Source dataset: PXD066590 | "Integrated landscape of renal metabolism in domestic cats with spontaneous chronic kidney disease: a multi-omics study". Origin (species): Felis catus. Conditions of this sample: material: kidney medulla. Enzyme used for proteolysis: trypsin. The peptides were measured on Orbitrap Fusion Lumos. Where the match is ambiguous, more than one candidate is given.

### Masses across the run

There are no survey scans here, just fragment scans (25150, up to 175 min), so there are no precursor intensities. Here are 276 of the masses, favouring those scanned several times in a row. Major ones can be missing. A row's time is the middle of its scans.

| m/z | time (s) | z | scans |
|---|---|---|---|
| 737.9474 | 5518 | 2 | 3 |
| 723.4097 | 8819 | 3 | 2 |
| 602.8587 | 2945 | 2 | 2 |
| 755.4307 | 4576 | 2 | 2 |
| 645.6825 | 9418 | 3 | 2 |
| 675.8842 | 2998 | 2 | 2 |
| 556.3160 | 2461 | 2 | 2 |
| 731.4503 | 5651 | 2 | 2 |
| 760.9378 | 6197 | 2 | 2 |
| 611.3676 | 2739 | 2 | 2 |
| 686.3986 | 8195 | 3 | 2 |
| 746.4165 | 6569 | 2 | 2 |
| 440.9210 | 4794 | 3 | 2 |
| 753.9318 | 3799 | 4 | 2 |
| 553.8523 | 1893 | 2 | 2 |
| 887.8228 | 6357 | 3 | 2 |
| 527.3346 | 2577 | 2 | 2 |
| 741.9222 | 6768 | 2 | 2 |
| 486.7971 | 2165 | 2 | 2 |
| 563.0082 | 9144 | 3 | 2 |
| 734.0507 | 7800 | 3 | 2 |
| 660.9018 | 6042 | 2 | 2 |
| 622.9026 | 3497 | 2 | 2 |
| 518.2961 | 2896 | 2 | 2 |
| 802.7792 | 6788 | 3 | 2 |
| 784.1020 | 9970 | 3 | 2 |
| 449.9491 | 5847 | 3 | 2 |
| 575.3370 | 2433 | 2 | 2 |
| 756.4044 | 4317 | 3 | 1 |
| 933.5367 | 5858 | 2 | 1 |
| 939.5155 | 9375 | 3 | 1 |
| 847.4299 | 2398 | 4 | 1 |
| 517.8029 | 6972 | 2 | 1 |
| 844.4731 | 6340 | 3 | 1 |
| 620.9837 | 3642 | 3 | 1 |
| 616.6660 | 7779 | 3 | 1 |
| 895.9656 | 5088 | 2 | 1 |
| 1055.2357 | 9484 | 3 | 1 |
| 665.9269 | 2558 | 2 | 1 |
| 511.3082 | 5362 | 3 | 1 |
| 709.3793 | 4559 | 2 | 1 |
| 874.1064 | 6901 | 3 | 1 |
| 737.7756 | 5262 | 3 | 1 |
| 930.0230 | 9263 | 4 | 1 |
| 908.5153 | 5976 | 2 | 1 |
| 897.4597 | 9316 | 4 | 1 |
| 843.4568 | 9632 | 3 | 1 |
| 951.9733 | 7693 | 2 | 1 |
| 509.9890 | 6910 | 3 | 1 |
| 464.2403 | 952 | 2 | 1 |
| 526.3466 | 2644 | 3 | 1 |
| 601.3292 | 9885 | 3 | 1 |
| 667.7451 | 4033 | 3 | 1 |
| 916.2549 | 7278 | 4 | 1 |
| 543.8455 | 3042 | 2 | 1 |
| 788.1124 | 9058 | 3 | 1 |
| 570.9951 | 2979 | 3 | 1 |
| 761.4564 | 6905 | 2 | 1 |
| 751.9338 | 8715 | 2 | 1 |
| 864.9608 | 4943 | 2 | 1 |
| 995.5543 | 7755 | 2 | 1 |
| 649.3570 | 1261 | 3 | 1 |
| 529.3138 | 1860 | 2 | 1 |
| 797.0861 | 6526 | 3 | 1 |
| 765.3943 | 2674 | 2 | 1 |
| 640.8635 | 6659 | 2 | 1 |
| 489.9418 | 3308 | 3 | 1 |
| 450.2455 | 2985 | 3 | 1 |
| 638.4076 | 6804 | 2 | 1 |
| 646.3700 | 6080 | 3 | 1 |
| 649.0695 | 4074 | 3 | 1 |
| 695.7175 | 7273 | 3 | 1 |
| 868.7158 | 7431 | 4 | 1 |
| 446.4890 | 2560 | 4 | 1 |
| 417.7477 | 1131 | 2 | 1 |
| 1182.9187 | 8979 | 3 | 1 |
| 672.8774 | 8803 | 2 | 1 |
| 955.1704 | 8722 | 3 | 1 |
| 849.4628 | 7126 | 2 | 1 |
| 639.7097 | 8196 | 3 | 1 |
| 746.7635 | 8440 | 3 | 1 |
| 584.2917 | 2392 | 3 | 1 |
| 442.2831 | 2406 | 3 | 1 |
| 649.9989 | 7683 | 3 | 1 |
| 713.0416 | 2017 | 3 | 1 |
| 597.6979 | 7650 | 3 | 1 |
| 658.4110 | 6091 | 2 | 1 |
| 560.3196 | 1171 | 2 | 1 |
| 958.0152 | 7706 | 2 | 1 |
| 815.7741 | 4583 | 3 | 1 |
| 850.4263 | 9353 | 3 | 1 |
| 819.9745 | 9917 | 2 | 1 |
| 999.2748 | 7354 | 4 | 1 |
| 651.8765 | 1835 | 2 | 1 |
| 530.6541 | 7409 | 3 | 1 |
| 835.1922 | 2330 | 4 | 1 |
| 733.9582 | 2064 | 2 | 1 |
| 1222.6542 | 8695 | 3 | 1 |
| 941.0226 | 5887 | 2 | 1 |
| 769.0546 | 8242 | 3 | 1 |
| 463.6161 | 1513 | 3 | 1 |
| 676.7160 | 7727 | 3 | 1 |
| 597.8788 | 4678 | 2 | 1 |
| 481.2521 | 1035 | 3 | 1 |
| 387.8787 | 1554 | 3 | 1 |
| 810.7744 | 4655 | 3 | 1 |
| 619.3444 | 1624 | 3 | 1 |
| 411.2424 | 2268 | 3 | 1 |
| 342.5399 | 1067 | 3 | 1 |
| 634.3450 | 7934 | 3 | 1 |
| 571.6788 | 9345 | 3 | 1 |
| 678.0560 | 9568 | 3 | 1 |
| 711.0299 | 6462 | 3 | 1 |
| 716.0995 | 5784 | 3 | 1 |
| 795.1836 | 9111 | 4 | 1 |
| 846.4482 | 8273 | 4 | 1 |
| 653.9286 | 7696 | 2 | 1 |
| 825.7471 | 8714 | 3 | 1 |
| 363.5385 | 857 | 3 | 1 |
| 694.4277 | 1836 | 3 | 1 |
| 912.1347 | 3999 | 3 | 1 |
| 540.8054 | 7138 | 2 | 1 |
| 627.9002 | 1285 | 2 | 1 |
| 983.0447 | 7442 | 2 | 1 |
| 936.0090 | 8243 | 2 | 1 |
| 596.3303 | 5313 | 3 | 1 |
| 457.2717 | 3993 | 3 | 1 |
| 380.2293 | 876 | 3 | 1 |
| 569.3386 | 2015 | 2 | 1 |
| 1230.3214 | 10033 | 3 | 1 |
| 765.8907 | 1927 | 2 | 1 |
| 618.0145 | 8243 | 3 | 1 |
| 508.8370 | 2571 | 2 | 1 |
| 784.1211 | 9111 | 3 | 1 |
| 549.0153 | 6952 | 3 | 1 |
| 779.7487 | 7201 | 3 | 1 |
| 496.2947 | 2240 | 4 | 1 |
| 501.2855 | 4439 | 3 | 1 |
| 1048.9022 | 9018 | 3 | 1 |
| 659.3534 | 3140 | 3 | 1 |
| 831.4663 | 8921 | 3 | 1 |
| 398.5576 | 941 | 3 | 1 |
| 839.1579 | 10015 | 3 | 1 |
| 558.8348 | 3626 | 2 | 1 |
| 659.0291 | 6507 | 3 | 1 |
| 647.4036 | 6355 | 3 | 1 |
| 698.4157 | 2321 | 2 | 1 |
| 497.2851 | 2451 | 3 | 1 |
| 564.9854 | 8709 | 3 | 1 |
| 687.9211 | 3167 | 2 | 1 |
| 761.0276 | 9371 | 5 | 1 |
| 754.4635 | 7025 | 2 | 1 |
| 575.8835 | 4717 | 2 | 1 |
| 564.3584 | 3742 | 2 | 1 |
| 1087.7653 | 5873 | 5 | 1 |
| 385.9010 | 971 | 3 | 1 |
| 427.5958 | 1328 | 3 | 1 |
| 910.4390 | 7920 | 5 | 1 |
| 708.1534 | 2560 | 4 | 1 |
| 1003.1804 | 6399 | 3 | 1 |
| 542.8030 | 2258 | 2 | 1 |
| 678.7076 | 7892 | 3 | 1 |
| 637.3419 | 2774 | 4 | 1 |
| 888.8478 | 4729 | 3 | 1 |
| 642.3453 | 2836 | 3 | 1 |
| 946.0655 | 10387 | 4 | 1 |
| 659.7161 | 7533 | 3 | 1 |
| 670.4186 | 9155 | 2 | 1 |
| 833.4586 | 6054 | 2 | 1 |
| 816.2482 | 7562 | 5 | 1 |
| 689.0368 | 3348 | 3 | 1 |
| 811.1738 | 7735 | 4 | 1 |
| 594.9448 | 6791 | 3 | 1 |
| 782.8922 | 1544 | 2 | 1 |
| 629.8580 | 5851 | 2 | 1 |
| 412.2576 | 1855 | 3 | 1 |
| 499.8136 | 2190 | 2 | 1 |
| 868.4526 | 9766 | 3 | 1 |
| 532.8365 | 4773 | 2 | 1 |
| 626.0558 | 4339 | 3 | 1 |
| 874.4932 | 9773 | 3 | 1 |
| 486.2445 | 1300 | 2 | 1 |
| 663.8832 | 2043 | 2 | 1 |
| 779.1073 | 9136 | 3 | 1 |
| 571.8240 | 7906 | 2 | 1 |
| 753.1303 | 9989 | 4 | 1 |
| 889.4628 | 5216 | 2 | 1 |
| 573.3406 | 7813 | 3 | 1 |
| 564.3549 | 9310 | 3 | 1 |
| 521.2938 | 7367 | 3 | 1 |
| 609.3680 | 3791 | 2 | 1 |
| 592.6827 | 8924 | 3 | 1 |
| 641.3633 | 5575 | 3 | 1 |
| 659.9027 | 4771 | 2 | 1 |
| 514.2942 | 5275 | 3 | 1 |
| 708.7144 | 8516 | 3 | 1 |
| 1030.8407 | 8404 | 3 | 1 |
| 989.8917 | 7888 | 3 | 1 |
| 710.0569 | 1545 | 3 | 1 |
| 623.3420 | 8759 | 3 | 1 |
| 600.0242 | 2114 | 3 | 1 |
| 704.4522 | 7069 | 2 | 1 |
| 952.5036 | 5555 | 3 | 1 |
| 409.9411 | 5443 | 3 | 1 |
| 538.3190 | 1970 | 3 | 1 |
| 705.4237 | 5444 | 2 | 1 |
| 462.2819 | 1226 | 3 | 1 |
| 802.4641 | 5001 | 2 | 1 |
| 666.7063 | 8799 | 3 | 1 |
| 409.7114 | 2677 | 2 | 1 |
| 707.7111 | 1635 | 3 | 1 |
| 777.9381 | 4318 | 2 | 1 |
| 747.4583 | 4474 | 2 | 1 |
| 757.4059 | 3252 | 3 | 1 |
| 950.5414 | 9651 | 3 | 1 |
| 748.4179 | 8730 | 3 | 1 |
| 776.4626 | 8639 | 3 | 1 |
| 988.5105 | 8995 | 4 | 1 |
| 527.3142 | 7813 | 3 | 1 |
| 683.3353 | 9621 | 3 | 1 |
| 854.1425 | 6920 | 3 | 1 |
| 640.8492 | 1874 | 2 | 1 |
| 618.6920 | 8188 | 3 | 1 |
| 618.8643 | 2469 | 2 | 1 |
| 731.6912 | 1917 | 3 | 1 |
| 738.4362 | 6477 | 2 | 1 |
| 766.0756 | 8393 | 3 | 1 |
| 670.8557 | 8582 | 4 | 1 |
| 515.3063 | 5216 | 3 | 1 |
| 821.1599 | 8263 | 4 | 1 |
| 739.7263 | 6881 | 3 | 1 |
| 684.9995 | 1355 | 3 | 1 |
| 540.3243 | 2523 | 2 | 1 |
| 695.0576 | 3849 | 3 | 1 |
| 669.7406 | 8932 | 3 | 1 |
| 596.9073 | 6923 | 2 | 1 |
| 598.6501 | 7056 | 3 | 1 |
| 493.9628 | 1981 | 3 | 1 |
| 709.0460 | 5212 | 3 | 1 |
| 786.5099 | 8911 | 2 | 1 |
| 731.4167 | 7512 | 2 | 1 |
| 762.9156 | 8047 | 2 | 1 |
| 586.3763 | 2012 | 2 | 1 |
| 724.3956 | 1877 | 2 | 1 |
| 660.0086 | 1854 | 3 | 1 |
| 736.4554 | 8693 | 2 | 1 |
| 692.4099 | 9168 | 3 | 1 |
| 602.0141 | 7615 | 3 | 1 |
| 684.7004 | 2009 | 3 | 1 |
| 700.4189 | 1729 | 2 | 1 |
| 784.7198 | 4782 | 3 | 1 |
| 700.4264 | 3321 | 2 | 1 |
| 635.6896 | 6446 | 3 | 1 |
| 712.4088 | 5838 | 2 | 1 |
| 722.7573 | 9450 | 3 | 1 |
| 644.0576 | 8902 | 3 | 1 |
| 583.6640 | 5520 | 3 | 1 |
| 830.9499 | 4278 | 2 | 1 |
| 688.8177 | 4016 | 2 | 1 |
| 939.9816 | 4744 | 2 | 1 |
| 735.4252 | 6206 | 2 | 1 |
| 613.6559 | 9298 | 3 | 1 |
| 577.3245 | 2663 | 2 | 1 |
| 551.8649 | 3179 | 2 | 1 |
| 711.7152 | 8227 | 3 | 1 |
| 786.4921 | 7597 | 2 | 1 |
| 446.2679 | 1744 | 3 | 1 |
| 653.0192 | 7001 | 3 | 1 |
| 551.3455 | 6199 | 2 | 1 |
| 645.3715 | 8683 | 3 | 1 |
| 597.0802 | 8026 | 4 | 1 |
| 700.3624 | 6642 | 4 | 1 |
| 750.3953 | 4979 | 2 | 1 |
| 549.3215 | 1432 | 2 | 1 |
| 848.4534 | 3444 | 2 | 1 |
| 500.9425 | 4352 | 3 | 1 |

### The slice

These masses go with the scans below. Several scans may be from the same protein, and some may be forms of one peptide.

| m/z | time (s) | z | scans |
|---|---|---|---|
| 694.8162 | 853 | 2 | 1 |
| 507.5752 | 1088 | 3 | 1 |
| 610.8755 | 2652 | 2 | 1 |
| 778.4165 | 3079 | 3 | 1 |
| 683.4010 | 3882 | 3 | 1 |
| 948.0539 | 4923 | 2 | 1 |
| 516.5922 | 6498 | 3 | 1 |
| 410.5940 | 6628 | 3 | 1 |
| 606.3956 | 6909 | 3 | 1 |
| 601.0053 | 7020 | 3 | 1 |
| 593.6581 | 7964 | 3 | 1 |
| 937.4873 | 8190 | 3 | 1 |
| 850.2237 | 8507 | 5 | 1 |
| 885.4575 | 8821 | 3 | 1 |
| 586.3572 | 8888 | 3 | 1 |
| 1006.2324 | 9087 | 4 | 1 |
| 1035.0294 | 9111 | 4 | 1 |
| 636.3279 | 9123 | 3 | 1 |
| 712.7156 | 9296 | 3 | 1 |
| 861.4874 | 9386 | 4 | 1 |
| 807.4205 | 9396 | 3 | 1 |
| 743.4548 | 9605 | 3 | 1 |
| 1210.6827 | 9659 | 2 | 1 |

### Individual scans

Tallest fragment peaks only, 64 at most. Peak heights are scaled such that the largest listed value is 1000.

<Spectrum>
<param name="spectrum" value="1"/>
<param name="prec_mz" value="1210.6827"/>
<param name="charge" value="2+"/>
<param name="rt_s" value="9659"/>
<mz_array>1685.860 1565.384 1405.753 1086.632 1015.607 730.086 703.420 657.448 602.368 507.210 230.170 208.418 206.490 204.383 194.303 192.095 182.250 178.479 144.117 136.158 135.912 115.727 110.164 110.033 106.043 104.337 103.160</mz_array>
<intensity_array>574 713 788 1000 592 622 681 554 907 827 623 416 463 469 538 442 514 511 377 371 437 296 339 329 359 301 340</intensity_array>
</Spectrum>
Possible identities:
1. [+229.1629]-TGLTTLAQAVEAGYEVTVLVR (tentative)
Peak labels: 230.170 tag ion, 602.368 b4, 703.420 b5, 1015.607 b8, 1086.632 b9, 1405.753 y13

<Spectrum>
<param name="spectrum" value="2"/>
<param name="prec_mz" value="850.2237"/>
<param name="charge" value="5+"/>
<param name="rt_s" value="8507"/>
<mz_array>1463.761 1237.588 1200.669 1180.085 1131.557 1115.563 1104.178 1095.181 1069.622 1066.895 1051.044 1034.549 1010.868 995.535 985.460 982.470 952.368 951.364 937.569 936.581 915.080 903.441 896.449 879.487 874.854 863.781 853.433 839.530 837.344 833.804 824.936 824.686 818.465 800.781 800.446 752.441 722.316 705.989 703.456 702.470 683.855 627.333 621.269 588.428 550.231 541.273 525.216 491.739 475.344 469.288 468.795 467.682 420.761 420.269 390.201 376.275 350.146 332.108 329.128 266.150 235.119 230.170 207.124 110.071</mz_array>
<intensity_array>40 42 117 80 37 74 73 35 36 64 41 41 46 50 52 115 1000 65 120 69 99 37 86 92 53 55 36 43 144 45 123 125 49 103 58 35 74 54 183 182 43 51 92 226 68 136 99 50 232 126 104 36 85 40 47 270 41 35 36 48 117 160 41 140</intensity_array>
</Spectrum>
Possible identities:
1. [+229.1629]-C[+57.0215]C[+57.0215]ATDDPPAC[+57.0215]YAHVFDEFK[+229.1629]PLVEEPHNLVK[+229.1629] selected as M+1 (speculative)
2. [+229.1629]-C[+57.0215]C[+57.0215]ATDDPPAC[+57.0215]YAHVFDEFK[+229.1629]PLVEEPHN[+0.9840]LVK[+229.1629] (speculative)
Peak labels (best match): 110.071 immonium H, 207.124 internal-PH-CO, 230.170 tag ion, 235.119 internal-PH, 266.150 internal-PPA, 329.128 internal-PAC[+57.0215], 332.108 internal-TDD, 376.275 y1, 390.201 b1, 420.269 y5^2, 468.795 y6^2, 475.344 y2, 550.231 b2, 588.428 y3, 621.269 b3, 702.470 y4, 722.316 b4, 752.441 y11^2, 800.446 y16^3, 800.781 y16^3 isotope, 837.344 b5, 839.530 y5, 874.854 b13^2, 915.080 b19^3, 936.581 y6, 952.368 b6, 1104.178 b24^3

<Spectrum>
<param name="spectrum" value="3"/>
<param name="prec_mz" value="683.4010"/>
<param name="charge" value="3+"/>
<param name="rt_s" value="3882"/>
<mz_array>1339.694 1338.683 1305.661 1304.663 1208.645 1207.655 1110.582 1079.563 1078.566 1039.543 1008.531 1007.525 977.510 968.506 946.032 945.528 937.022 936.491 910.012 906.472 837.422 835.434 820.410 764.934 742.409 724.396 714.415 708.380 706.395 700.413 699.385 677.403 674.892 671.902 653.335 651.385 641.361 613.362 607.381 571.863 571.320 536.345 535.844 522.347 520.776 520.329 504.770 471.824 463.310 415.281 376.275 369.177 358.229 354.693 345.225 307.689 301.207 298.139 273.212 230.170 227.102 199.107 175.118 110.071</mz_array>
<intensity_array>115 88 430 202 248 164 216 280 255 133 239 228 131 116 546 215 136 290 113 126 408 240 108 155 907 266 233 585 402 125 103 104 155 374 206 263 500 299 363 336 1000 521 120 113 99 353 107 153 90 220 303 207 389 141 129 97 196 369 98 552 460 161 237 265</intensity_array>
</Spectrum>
Possible identities:
1. [+229.1629]-LK[+229.1629]ELEAAEGEGSK[+229.1629] (firm)
Peak labels: 230.170 tag ion, 376.275 y1, 415.281 b3^2, 463.310 y2, 471.824 b4^2, 520.329 y3, 536.345 b5^2, 571.863 b6^2, 607.381 b7^2, 671.902 b8^2, 677.403 parent-H2O^3, 700.413 b9^2, 706.395 y5, 764.934 b10^2, 835.434 y6, 906.472 y7, 977.510 y8

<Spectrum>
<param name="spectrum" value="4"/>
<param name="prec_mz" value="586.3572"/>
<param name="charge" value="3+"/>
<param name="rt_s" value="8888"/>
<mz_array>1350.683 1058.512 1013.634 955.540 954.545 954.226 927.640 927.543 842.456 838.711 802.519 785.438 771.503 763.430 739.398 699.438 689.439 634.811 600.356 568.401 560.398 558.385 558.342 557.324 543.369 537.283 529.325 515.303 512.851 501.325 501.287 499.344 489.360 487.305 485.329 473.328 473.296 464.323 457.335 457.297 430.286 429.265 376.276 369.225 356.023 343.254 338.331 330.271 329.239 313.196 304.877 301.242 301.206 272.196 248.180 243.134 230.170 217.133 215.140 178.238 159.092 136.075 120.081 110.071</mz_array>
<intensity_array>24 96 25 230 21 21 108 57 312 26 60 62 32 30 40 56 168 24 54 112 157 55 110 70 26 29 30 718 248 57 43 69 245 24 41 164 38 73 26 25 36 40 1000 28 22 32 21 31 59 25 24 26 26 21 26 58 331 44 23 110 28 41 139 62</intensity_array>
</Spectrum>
Possible identities:
1. [+229.1629]-AQQLDGLLEALK[+229.1629] (firm)
Peak labels: 215.140 internal-LE-CO, 230.170 tag ion, 243.134 internal-LE, 301.206 b1, 376.276 y1, 429.265 b2, 489.360 y2, 529.325 a3, 543.369 y3-NH3, 557.324 b3, 560.398 y3, 689.439 y4, 785.438 b5, 802.519 y5, 842.456 b6, 927.543 a7, 955.540 b7

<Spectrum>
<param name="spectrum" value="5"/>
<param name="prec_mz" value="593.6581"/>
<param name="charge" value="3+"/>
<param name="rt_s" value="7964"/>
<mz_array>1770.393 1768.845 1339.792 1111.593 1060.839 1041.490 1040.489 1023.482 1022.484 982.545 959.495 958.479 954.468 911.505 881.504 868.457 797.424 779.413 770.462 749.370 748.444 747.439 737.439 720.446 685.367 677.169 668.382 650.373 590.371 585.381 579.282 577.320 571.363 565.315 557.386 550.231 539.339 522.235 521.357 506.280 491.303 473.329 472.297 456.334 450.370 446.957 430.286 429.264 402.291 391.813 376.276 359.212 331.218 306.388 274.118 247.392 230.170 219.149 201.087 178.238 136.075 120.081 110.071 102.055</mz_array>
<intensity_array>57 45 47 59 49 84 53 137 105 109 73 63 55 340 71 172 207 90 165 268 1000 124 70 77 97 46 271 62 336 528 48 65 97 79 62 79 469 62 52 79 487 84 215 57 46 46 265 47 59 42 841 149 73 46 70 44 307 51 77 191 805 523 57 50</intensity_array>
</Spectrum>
Possible identities:
1. [+229.1629]-ELLYYAEEYK[+229.1629] (firm)
Peak labels: 102.055 immonium E, 136.075 immonium Y, 201.087 internal-AE, 230.170 tag ion, 331.218 a1, 359.212 b1, 376.276 y1, 472.297 b2, 539.339 y2, 557.386 a3, 585.381 b3, 650.373 y3-H2O, 668.382 y3, 720.446 a4, 748.444 b4, 779.413 y4-H2O, 797.424 y4, 868.457 y5, 911.505 b5, 982.545 b6, 1111.593 b7

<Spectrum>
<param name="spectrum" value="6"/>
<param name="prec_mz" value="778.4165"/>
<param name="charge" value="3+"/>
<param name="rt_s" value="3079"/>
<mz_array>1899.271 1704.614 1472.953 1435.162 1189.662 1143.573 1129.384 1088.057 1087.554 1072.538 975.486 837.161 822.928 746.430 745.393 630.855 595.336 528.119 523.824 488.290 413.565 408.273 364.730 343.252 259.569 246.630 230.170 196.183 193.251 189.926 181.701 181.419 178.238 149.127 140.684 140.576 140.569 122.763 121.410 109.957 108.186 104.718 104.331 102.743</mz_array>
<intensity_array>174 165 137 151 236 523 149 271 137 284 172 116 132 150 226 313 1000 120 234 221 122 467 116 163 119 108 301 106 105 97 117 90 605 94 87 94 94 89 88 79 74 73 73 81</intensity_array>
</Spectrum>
Possible identities:
1. [+229.1629]-IK[+229.1629]DC[+57.0215]VDAPTEGSALGNAR selected as M+1 (good)
Peak labels: 230.170 tag ion, 343.252 b1, 408.273 b3^2, 488.290 b4^2, 595.336 b6^2, 630.855 b7^2, 745.393 y8, 975.486 y10, 1072.538 y11, 1143.573 y12, 1189.662 b6

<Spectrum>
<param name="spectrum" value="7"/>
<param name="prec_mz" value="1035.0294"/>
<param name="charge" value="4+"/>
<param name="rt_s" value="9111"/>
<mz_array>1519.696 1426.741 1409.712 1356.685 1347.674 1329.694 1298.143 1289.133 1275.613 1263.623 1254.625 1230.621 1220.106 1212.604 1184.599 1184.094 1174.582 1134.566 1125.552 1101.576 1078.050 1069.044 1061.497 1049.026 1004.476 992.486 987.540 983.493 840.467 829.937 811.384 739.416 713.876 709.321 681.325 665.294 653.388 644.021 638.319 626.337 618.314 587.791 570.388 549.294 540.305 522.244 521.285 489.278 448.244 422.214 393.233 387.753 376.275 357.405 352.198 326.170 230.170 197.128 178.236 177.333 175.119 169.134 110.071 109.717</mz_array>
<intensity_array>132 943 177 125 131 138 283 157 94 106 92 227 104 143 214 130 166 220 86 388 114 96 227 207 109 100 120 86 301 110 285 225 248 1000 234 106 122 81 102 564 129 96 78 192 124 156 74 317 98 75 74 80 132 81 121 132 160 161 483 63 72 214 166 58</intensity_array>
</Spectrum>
Possible identities:
1. [+229.1629]-SMTC[+57.0215]PPTGLTEDILTHIGNVASSVPVENFTIHGGLSR (firm)
Peak labels: 110.071 immonium H, 169.134 internal-VP-CO, 175.119 y1, 197.128 internal-VP, 230.170 tag ion, 326.170 internal-PVE, 352.198 internal-LTH, 422.214 internal-HIGN, 448.244 b2, 489.278 y5, 549.294 b3, 626.337 y6, 681.325 a4, 709.321 b4, 713.876 y13^2, 739.416 y7, 840.467 y8, 983.493 b16-H2O^2, 987.540 y9, 992.486 b16^2, 1004.476 b7, 1049.026 b17^2, 1061.497 b8, 1069.044 y21-NH3^2, 1101.576 y10, 1125.552 b19-H2O^2, 1134.566 b19^2, 1174.582 b9, 1184.094 b20^2, 1184.599 b20^2 isotope, 1212.604 y11-H2O, 1230.621 y11, 1254.625 b22-NH3^2, 1275.613 b10, 1298.143 b23-NH3^2, 1329.694 y12, 1347.674 b24-NH3^2, 1409.712 y13-NH3, 1426.741 y13, 1519.696 b12

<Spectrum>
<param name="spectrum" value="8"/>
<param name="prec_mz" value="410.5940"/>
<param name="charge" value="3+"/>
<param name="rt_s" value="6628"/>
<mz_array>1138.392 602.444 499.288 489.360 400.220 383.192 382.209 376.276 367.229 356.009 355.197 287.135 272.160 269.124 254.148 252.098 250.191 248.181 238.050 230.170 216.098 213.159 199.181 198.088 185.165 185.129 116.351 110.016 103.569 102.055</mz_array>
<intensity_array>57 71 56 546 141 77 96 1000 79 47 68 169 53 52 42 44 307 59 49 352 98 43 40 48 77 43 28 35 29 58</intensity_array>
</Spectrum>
Possible identities:
1. QSALVELLK[+229.1629] (firm)
Peak labels: 102.055 immonium E, 185.129 internal-AL, 185.165 internal-LV-CO, 198.088 b2-H2O, 213.159 internal-LV, 216.098 b2, 230.170 tag ion, 254.148 internal-SAL-H2O, 269.124 b3-H2O, 272.160 internal-SAL, 287.135 b3, 376.276 y1, 382.209 b4-H2O, 383.192 b4-NH3, 400.220 b4, 489.360 y2, 499.288 b5, 602.444 y3

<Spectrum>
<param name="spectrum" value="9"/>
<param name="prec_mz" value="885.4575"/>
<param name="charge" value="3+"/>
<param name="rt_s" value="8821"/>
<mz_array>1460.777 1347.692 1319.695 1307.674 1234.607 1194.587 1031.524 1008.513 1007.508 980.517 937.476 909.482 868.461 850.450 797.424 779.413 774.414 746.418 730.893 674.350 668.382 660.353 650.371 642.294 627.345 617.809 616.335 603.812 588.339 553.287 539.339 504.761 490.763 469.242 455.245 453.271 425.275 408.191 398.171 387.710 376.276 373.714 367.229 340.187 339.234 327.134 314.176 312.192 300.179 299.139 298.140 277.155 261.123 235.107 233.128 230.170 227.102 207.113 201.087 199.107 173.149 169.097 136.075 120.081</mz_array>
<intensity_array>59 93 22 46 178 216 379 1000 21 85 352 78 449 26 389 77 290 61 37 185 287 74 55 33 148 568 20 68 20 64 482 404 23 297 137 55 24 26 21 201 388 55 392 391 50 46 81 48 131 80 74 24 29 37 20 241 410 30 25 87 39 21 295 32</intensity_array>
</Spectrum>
Compared with scan 5, the neutral mass is about 875.40 Da heavier. Recurring here: that scan's y1, y2, y3, y4 and y5. Moved by the same mass: scan 5's b1 to 1234.607 (b8 here), b2 to 1347.692 (b9 here), b3 to 1460.777 (b10 here).
Possible identities:
1. [+229.1629]-HPYFYAPELLYYAEEYK[+229.1629] (firm)
Peak labels: 120.081 immonium F, 136.075 immonium Y, 169.097 internal-AP, 199.107 internal-PE-CO, 201.087 internal-AE, 207.113 internal-YA-CO, 227.102 internal-PE, 230.170 tag ion, 233.128 internal-PY-CO, 235.107 internal-YA, 261.123 internal-PY, 277.155 internal-LY, 298.140 internal-APE, 299.139 internal-YY-CO, 314.176 b3^2, 327.134 internal-YY, 339.234 a1, 340.187 internal-PEL, 367.229 b1, 376.276 y1, 387.710 b4^2, 398.171 internal-YYA, 408.191 internal-PYF, 453.271 internal-PELL, 469.242 b5^2, 504.761 b6^2, 539.339 y2, 553.287 b7^2, 616.335 internal-PELLY, 617.809 b8^2, 627.345 b3, 642.294 internal-PYFYA, 650.371 y3-H2O, 668.382 y3, 674.350 b9^2, 730.893 b10^2, 746.418 a4, 774.414 b4, 779.413 y4-H2O, 797.424 y4, 850.450 y5-H2O, 868.461 y5, 909.482 a5, 937.476 b5, 980.517 a6, 1008.513 b6, 1031.524 y6, 1194.587 y7, 1234.607 b8, 1307.674 y8, 1319.695 a9, 1347.692 b9, 1460.777 b10

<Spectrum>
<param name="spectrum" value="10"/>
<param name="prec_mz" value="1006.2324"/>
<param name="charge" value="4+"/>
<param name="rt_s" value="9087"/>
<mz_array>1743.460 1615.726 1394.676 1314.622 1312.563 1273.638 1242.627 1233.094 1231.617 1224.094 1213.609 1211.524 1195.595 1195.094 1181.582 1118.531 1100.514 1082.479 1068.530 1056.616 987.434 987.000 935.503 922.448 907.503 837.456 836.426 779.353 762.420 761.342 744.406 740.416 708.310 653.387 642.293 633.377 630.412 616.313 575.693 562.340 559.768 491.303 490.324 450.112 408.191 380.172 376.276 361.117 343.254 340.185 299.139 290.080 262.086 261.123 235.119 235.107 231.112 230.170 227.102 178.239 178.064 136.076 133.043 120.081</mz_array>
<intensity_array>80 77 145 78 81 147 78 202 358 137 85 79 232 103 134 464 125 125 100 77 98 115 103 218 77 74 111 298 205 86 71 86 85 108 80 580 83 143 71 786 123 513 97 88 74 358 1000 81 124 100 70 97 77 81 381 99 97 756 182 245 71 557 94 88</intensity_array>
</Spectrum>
Possible identities:
1. HPYFYAPELLYYAEEYK[+229.1629]GVFTEC[+57.0215]C[+57.0215]EAADK[+229.1629] (firm)
Peak labels: 120.081 immonium F, 133.043 immonium C(cam), 136.076 immonium Y, 227.102 internal-PE, 230.170 tag ion, 235.107 internal-YA, 235.119 b2, 261.123 internal-PY, 262.086 internal-EC[+57.0215]-CO, 290.080 internal-EC[+57.0215], 340.185 internal-PEL, 361.117 internal-C[+57.0215]EA, 376.276 y1, 380.172 b3-H2O, 408.191 internal-PYF, 450.112 internal-EC[+57.0215]C[+57.0215], 491.303 y2, 559.768 b9^2, 562.340 y3, 616.313 b10^2, 633.377 y4, 642.293 internal-PYFYA, 708.310 b5, 744.406 y5-H2O, 761.342 b6-H2O, 762.420 y5, 779.353 b6, 922.448 y6, 987.000 y13^2, 987.434 b8-H2O, 1068.530 y14^2, 1082.479 y7, 1100.514 b9-H2O, 1118.531 b9, 1195.094 b17-H2O^2, 1195.595 b17-NH3^2, 1211.524 y8, 1213.609 b10-H2O, 1224.094 b18-NH3^2, 1231.617 b10, 1233.094 y17^2, 1273.638 b19-NH3^2, 1312.563 y9, 1314.622 y18^2, 1394.676 b11, 1615.726 y12

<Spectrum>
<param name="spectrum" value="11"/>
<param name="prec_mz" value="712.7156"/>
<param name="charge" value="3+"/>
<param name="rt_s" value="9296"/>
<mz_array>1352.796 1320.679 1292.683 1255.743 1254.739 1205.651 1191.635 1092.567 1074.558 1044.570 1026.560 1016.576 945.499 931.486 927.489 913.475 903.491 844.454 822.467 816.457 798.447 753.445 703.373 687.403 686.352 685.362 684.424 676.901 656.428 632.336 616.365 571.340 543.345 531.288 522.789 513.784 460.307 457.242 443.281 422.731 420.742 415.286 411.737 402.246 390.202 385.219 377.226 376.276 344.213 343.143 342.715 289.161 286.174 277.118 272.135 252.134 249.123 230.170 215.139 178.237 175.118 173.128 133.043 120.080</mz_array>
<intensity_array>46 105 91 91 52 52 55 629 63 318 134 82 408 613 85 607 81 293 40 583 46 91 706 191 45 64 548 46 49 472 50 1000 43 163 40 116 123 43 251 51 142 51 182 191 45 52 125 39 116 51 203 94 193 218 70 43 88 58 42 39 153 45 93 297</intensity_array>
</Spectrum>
Possible identities:
1. [+229.1629]-NVQIC[+57.0215]SIFEIATELNR (firm)
Peak labels: 120.080 immonium F, 133.043 immonium C(cam), 175.118 y1, 230.170 tag ion, 249.123 internal-FE-CO, 272.135 y2-NH3, 277.118 internal-FE, 286.174 internal-IAT, 289.161 y2, 344.213 b1, 385.219 y3-NH3, 390.202 internal-IFE, 402.246 y3, 415.286 a2, 443.281 b2, 531.288 y4, 543.345 a3, 571.340 b3, 632.336 y5, 656.428 a4, 684.424 b4, 685.362 y6-H2O, 686.352 y6-NH3, 703.373 y6, 798.447 y7-H2O, 816.457 y7, 844.454 b5, 903.491 a6, 913.475 b6-H2O, 927.489 y8-H2O, 931.486 b6, 945.499 y8, 1016.576 a7, 1026.560 b7-H2O, 1044.570 b7, 1074.558 y9-H2O, 1092.567 y9, 1191.635 b8, 1205.651 y10, 1292.683 y11, 1320.679 b9

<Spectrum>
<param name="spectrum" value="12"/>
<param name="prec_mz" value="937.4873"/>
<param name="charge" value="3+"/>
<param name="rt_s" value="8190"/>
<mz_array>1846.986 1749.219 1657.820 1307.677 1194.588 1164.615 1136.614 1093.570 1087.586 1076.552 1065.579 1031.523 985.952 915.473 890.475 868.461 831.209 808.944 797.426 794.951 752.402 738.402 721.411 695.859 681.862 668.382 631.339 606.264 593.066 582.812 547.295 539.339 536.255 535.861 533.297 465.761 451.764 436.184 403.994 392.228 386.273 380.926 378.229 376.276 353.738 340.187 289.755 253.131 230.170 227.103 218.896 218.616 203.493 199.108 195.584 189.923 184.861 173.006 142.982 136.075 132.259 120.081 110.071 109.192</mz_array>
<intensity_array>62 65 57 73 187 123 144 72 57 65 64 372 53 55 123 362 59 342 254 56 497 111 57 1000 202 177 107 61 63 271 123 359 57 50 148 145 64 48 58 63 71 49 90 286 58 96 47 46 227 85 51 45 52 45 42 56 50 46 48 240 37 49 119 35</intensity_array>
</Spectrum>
Against scan 9, this peptide measures about 156.09 Da heavier. Shared peaks include scan 9's y1, y2, y3, y4, y5, y6, y7 and y8. Moved by the same mass, divided by the ion's charge: that scan's b3^2 to 392.228 (b4^2 here), b4^2 to 465.761 (b5^2 here), b5 to 1093.570 (b6 here), b5^2 to 547.295 (b6^2 here), b6 to 1164.615 (b7 here).
Possible identities:
1. [+229.1629]-RHPYFYAPELLYYAEEYK[+229.1629] (firm)
Peak labels: 110.071 immonium H, 120.081 immonium F, 136.075 immonium Y, 199.108 internal-PE-CO, 227.103 internal-PE, 230.170 tag ion, 340.187 internal-PEL, 376.276 y1, 386.273 b1, 392.228 b4^2, 465.761 b5^2, 539.339 y2, 547.295 b6^2, 582.812 b7^2, 631.339 b8^2, 668.382 y3, 695.859 b9^2, 752.402 b10^2, 797.426 y4, 808.944 b11^2, 868.461 y5, 890.475 b12^2, 1031.523 y6, 1065.579 a6, 1076.552 b6-NH3, 1093.570 b6, 1136.614 a7, 1164.615 b7, 1194.588 y7, 1307.677 y8

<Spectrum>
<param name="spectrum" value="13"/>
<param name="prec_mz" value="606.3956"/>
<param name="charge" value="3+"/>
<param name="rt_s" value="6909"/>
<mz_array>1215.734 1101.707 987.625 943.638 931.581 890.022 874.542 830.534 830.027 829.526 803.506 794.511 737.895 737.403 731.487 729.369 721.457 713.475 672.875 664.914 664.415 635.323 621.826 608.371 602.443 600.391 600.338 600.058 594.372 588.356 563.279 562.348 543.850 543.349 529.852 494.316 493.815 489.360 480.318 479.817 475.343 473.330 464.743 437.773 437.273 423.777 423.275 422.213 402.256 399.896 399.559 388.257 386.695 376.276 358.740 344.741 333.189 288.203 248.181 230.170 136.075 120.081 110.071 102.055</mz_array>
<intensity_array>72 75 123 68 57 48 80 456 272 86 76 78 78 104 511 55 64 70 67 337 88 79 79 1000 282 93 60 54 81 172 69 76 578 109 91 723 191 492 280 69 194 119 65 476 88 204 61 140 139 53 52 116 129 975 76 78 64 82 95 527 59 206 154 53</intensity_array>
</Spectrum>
Against scan 8, this peptide measures about 587.40 Da heavier. Shared peaks include that scan's y1, y2 and y3. Moved by the same mass: that scan's b2 to 803.506 (b3 here), b3 to 874.542 (b4 here), b4 to 987.625 (b5 here).
Possible identities:
1. [+229.1629]-K[+229.1629]Q[+0.9840]SALVELLK[+229.1629] (firm)
Peak labels: 102.055 immonium E, 230.170 tag ion, 358.740 b2^2, 376.276 y1, 402.256 b3^2, 437.773 b4^2, 489.360 y2, 494.316 b5^2, 543.850 b6^2, 600.391 parent-H2O^3, 602.443 y3, 608.371 b7^2, 664.914 b8^2, 713.475 y4-H2O, 721.457 b9^2, 731.487 y4, 803.506 b3, 874.542 b4, 943.638 y6, 987.625 b5, 1101.707 y8, 1215.734 b7

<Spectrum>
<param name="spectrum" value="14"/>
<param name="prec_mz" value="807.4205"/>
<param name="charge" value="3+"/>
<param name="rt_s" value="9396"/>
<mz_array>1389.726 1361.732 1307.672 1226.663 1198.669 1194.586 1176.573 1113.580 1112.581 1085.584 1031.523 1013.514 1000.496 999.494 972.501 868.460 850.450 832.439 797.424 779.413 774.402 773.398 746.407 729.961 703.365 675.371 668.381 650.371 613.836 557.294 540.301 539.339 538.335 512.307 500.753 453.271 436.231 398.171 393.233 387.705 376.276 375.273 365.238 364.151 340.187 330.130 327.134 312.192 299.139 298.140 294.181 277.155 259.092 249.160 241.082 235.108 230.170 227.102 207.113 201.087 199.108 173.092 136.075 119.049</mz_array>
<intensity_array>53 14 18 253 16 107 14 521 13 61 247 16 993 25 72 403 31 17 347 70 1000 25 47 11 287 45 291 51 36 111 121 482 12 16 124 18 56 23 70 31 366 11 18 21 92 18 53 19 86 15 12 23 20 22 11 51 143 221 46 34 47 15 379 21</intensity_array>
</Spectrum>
Relative to scan 9, this peptide measures about 234.11 Da lighter. The peaks in common include that scan's y1, y2, y3, y4, y5, y6, y7 and y8. Shifted by that mass: scan 9's b3 to 393.233 (b1 here), b4 to 540.301 (b2 here), b5 to 703.365 (b3 here), b6 to 774.402 (b4 here), b8 to 1000.496 (b6 here).
Possible identities:
1. [+229.1629]-YFYAPELLYYAEEYK[+229.1629] (firm)
Peak labels: 136.075 immonium Y, 173.092 internal-AE-CO, 199.108 internal-PE-CO, 201.087 internal-AE, 207.113 internal-YA-CO, 227.102 internal-PE, 230.170 tag ion, 235.108 internal-YA, 241.082 internal-EE-H2O, 249.160 internal-LY-CO, 259.092 internal-EE, 277.155 internal-LY, 298.140 internal-APE, 299.139 internal-YY-CO, 327.134 internal-YY, 330.130 internal-AEE, 340.187 internal-PEL, 364.151 internal-YAE, 365.238 a1, 376.276 y1, 393.233 b1, 398.171 internal-YYA, 453.271 internal-PELL, 512.307 a2, 539.339 y2, 540.301 b2, 650.371 y3-H2O, 668.381 y3, 675.371 a3, 703.365 b3, 746.407 a4, 774.402 b4, 779.413 y4-H2O, 797.424 y4, 850.450 y5-H2O, 868.460 y5, 972.501 a6, 1000.496 b6, 1013.514 y6-H2O, 1031.523 y6, 1085.584 a7, 1113.580 b7, 1176.573 y7-H2O, 1194.586 y7, 1198.669 a8, 1226.663 b8, 1307.672 y8, 1361.732 a9, 1389.726 b9

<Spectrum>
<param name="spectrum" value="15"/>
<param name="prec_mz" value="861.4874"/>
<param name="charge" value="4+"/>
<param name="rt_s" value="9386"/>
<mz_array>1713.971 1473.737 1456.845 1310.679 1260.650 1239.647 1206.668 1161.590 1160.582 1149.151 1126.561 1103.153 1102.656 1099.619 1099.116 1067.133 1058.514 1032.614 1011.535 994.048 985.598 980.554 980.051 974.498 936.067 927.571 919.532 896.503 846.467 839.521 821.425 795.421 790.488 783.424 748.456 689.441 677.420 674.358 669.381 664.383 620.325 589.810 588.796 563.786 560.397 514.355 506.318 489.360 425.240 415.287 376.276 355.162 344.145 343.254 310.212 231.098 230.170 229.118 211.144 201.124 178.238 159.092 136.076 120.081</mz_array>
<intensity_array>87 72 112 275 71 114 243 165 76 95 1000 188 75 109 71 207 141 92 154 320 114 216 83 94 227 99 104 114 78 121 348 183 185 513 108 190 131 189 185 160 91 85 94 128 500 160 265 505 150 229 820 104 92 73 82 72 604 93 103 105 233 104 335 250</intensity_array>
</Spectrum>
Possible identities:
1. [+229.1629]-LYYNLDDIAYVGK[+229.1629]PLVDIETEALK[+229.1629] (firm)
Peak labels: 136.076 immonium Y, 201.124 internal-LD-CO, 211.144 internal-PL, 229.118 internal-LD, 230.170 tag ion, 231.098 internal-ET, 310.212 internal-PLV, 343.254 b1, 344.145 internal-LDD, 376.276 y1, 415.287 internal-GK[+229.1629], 425.240 internal-PLVD, 489.360 y2, 506.318 b2, 514.355 internal-VGK[+229.1629], 560.397 y3, 669.381 b3, 677.420 internal-YVGK[+229.1629], 689.441 y4, 783.424 b4, 790.488 y5, 896.503 b5, 919.532 y6, 936.067 y13^2, 985.598 y14^2, 994.048 b13^2, 1011.535 b6, 1032.614 y7, 1067.133 y15^2, 1099.116 b15^2, 1099.619 b15^2 isotope, 1102.656 y16^2, 1103.153 y16^2 isotope, 1126.561 b7, 1239.647 b8, 1310.679 b9, 1456.845 y11, 1473.737 b10

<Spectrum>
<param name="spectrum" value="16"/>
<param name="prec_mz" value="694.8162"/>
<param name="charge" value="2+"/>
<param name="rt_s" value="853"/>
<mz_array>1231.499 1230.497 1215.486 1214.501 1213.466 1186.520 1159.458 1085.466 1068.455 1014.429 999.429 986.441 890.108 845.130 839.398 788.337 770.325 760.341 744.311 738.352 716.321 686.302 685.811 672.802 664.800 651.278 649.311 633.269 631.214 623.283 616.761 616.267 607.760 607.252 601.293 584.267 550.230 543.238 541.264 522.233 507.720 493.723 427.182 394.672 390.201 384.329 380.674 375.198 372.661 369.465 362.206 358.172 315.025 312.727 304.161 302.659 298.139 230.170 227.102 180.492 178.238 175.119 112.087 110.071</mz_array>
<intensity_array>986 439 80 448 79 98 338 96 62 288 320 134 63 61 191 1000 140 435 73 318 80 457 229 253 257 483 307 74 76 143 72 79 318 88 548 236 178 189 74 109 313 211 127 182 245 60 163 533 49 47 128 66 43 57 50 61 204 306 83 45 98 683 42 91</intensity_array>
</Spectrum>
Possible identities:
1. [+229.1629]-C[+57.0215]C[+57.0215]THPEAER (firm)
Peak labels: 110.071 immonium H, 112.087 immonium R-NH3, 175.119 y1, 227.102 internal-PE, 230.170 tag ion, 298.139 internal-PEA, 304.161 y2, 358.172 y3-NH3, 362.206 a1, 375.198 y3, 390.201 b1, 394.672 b4^2, 427.182 internal-PEAE, 507.720 b6^2, 522.233 a2, 543.238 b7^2, 550.230 b2, 584.267 y5-NH3, 601.293 y5, 607.760 b8^2, 623.283 a3, 633.269 b3-H2O, 651.278 b3, 685.811 parent-H2O^2, 686.302 parent-NH3^2, 738.352 y6, 760.341 a4, 770.325 b4-H2O, 788.337 b4, 839.398 y7, 986.441 a6, 999.429 y8, 1014.429 b6, 1085.466 b7, 1186.520 a8, 1214.501 b8

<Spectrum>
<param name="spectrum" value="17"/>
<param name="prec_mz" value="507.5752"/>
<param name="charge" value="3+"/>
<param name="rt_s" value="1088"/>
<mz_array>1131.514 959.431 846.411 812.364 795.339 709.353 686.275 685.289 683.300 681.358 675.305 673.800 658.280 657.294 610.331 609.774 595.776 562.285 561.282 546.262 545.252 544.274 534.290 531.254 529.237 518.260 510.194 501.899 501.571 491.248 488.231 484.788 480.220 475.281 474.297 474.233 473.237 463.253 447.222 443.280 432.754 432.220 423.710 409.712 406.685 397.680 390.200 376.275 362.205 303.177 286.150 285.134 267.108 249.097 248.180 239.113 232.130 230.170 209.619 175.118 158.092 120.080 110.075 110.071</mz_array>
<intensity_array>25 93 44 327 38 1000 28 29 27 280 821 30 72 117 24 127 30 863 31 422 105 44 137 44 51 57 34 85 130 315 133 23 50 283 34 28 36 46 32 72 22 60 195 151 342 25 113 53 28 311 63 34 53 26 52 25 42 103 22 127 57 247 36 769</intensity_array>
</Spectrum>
Possible identities:
1. [+229.1629]-C[+57.0215]TAFHENEQR (firm)
Peak labels: 110.071 immonium H, 120.080 immonium F, 158.092 y1-NH3, 175.118 y1, 230.170 tag ion, 239.113 internal-HE-CO, 249.097 internal-HE-H2O, 267.108 internal-HE, 285.134 internal-FH, 286.150 y2-NH3, 303.177 y2, 362.205 a1, 390.200 b1, 397.680 y6-H2O^2, 406.685 y6^2, 423.710 b5^2, 432.220 y3, 463.253 a2, 473.237 b2-H2O, 480.220 y7^2, 488.231 b6^2, 491.248 b2, 501.571 parent-H2O^3, 501.899 parent-NH3^3, 510.194 internal-HENE, 529.237 y4-NH3, 534.290 a3, 544.274 b3-H2O, 545.252 b7^2, 546.262 y4, 562.285 b3, 609.774 b8^2, 657.294 y5-H2O, 658.280 y5-NH3, 673.800 b9^2, 675.305 y5, 681.358 a4, 709.353 b4, 795.339 y6-NH3, 812.364 y6, 846.411 b5, 959.431 y7, 1131.514 y9

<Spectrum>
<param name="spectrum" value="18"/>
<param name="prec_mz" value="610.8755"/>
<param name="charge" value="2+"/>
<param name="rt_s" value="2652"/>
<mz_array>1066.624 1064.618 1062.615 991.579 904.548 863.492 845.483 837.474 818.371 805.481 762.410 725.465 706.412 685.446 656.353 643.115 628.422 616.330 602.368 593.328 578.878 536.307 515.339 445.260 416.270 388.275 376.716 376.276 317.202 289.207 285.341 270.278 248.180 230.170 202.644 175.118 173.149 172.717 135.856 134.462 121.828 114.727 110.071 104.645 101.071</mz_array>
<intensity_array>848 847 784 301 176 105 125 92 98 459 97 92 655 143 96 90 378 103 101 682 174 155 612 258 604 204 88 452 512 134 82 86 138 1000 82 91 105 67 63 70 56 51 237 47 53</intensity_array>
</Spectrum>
Possible identities:
1. [+229.1629]-SVVGLC[+57.0215]K[+229.1629] (tentative)
2. [+229.1629]-SVGVLC[+57.0215]K[+229.1629] (speculative)
Peak labels (best match): 230.170 tag ion, 289.207 a1, 317.202 b1, 376.276 y1, 388.275 a2, 416.270 b2, 515.339 b3, 536.307 y2, 602.368 parent-NH3^2, 685.446 b5, 706.412 y4, 805.481 y5, 845.483 b6, 904.548 y6

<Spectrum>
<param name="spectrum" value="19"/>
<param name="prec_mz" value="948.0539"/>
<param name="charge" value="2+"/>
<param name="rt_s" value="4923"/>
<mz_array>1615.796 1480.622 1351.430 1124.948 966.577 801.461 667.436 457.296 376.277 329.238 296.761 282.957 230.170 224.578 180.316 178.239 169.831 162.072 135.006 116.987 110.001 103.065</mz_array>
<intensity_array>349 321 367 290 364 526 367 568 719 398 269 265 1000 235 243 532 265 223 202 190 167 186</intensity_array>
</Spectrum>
Possible identities:
1. [+229.1629]-VQPLVEAQPNVDK[+229.1629] (firm)
Peak labels: 230.170 tag ion, 329.238 b1, 376.277 y1, 457.296 b2, 667.436 b4, 801.461 y5, 966.577 b7

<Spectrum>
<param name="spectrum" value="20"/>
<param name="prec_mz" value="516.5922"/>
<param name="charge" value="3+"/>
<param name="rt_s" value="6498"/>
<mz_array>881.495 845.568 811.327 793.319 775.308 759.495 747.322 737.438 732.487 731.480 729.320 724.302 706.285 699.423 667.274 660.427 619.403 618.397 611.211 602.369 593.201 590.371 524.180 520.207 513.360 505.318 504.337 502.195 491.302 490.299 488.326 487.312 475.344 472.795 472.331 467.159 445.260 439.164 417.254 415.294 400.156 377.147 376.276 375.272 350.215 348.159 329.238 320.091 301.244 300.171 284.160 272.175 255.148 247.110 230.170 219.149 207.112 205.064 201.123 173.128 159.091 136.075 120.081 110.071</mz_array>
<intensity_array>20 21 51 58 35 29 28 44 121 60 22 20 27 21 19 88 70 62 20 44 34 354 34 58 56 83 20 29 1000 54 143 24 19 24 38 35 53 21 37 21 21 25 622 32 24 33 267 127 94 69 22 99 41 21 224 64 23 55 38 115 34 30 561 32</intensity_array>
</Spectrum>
Possible identities:
1. TVM[+15.9949]GDFGSFVDK[+229.1629] (firm)
Peak labels: 120.081 immonium F, 173.128 a2, 201.123 b2, 205.064 internal-M[+15.9949]G, 230.170 tag ion, 247.110 internal-VM[+15.9949], 284.160 b3-CH4SO, 320.091 internal-M[+15.9949]GD, 348.159 b3, 376.276 y1, 377.147 internal-GDFG, 467.159 internal-M[+15.9949]GDF, 491.302 y2, 502.195 b5-H2O, 520.207 b5, 590.371 y3, 667.274 b6, 706.285 b7-H2O, 724.302 b7, 737.438 y4, 793.319 b8-H2O, 811.327 b8, 881.495 y6

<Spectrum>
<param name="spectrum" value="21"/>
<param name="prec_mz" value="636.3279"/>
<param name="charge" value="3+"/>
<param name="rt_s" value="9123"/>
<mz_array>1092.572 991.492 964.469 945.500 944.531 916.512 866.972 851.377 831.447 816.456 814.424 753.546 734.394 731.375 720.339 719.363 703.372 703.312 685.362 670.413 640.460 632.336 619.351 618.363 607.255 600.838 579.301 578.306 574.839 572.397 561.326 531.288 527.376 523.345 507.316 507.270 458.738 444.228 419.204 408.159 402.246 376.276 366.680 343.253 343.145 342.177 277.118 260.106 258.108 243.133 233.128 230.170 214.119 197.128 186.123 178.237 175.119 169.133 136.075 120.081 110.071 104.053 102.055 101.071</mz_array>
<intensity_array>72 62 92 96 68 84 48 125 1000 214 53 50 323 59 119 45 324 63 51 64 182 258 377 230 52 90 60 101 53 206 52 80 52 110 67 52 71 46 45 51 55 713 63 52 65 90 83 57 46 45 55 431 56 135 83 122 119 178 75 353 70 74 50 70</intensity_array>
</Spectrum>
Against scan 11, this peptide measures about 229.16 Da lighter. Recurring here: scan 11's y1, y3, y4, y5, y6, y7, y8 and y9. Moved by the same mass: scan 11's b2 to 214.119, b3 to 342.177.
Possible identities:
1. NVQIC[+57.0215]SIFEIATELNR (firm)
Peak labels: 101.071 immonium Q, 102.055 immonium E, 120.081 immonium F, 175.119 y1, 186.123 a2, 214.119 b2, 342.177 b3, 402.246 y3, 531.288 y4, 632.336 y5, 685.362 y6-H2O, 703.372 y6, 816.456 y7, 945.500 y8, 1092.572 y9

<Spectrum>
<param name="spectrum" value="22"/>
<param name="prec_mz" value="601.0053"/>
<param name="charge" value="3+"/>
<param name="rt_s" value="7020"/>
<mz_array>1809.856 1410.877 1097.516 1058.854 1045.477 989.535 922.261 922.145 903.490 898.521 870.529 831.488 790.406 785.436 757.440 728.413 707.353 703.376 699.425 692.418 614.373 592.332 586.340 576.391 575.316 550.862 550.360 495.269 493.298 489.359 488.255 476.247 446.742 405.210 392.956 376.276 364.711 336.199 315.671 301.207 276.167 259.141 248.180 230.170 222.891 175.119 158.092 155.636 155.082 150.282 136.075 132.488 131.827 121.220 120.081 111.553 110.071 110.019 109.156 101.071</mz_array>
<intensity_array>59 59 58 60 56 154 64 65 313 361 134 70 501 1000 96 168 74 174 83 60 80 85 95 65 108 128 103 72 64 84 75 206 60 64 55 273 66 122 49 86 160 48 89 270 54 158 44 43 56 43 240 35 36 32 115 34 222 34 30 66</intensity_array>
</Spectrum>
Possible identities:
1. [+229.1629]-ALAEGGGILSQVAETR (firm)
Peak labels: 101.071 immonium Q, 158.092 y1-NH3, 175.119 y1, 230.170 tag ion, 259.141 y2-NH3, 276.167 y2, 301.207 b1, 405.210 y3, 476.247 y4, 575.316 y5, 614.373 b4, 703.376 y6, 728.413 b6, 757.440 a7, 785.436 b7, 790.406 y7, 870.529 a8, 898.521 b8, 903.490 y8

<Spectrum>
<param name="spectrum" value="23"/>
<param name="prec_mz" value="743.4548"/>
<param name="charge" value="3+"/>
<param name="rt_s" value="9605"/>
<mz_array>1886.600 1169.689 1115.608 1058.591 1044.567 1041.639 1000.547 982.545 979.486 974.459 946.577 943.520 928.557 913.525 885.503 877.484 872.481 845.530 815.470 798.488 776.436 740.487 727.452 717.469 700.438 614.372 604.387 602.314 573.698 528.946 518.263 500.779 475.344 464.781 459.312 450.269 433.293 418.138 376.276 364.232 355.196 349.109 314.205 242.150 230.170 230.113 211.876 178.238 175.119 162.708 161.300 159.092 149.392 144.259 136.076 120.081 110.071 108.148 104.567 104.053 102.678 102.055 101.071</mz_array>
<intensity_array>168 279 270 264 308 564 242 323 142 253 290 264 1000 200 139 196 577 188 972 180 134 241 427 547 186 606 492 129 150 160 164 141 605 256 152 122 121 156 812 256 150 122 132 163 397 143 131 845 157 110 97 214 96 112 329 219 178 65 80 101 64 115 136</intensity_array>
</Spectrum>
Possible identities:
1. [+229.1629]-LIETELLQLTQLEVK[+229.1629] (firm)
Peak labels: 101.071 immonium Q, 102.055 immonium E, 230.170 tag ion, 376.276 y1, 475.344 y2, 604.387 y3, 700.438 y4-NH3, 717.469 y4, 815.470 b5, 845.530 y5, 928.557 b6, 946.577 y6, 1041.639 b7, 1169.689 b8

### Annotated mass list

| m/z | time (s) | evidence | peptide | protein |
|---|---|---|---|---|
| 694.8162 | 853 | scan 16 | [+229.1629]-C[+57.0215]C[+57.0215]THPEAER | ALB |
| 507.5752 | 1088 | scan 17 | [+229.1629]-C[+57.0215]TAFHENEQR | ALB |
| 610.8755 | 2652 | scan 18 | [+229.1629]-SVVGLC[+57.0215]K[+229.1629] (uncertain) | - |
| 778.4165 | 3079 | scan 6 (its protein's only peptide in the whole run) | [+229.1629]-IK[+229.1629]DC[+57.0215]VDAPTEGSALGNAR selected as M+1 | SLC43A1 (rests on one peptide) |
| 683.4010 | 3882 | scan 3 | [+229.1629]-LK[+229.1629]ELEAAEGEGSK[+229.1629] | CDC37 |
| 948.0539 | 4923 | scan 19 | [+229.1629]-VQPLVEAQPNVDK[+229.1629] | OGDH |
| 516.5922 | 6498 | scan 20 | TVM[+15.9949]GDFGSFVDK[+229.1629] | ALB |
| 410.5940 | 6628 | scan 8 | QSALVELLK[+229.1629] | ALB |
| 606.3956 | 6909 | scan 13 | [+229.1629]-K[+229.1629]Q[+0.9840]SALVELLK[+229.1629] | ALB |
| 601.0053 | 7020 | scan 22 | [+229.1629]-ALAEGGGILSQVAETR | LAMB2 |
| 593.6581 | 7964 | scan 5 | [+229.1629]-ELLYYAEEYK[+229.1629] | ALB |
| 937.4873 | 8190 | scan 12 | [+229.1629]-RHPYFYAPELLYYAEEYK[+229.1629] | ALB |
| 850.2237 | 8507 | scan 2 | [+229.1629]-C[+57.0215]C[+57.0215]ATDDPPAC[+57.0215]YAHVFDEFK[+229.1629]PLVEEPHNLVK[+229.1629] selected as M+1 (only a guess) | ALB, if the peptide is right |
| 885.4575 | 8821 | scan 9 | [+229.1629]-HPYFYAPELLYYAEEYK[+229.1629] | ALB |
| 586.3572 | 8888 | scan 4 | [+229.1629]-AQQLDGLLEALK[+229.1629] | LAMB2 |
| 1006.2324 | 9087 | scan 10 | HPYFYAPELLYYAEEYK[+229.1629]GVFTEC[+57.0215]C[+57.0215]EAADK[+229.1629] | ALB |
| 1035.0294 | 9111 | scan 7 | [+229.1629]-SMTC[+57.0215]PPTGLTEDILTHIGNVASSVPVENFTIHGGLSR | OGDH |
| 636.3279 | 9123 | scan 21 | NVQIC[+57.0215]SIFEIATELNR | DBT |
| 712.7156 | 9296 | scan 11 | [+229.1629]-NVQIC[+57.0215]SIFEIATELNR | DBT |
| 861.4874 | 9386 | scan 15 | [+229.1629]-LYYNLDDIAYVGK[+229.1629]PLVDIETEALK[+229.1629] | DBT |
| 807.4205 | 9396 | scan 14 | [+229.1629]-YFYAPELLYYAEEYK[+229.1629] | ALB |
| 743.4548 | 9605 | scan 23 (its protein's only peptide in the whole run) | [+229.1629]-LIETELLQLTQLEVK[+229.1629] | LRSAM1 (rests on one peptide) |
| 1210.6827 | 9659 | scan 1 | [+229.1629]-TGLTTLAQAVEAGYEVTVLVR (uncertain) | BLVRB, if the peptide is right |

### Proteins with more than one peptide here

- Scans 4 and 22: 2 peptides of Laminin subunit beta 2 (LAMB2, A0ABI8ASV9). These scans cover residues 1469-1484 and 1663-1674 of its 1801 residues.
- Scans 5, 8, 9, 10, 12, 13, 14, 16, 17 and 20: 10 peptides of Albumin (ALB, P49064). These scans cover residues 148-157, 169-198, 461-469, 549-558 and 570-581 of its 608 residues. Scan 2 may belong here too.
- Scans 7 and 19: 2 peptides of 2-oxoglutarate dehydrogenase complex component E1 (OGDH, A0ABI7XT75). These scans cover residues 121-133 and 612-648 of its 1034 residues.
- Scans 11, 15 and 21: 2 peptides of Dihydrolipoamide acetyltransferase component of pyruvate dehydrogenase complex (DBT, A0ABI7YYP4). These scans cover residues 128-151 and 368-383 of its 489 residues.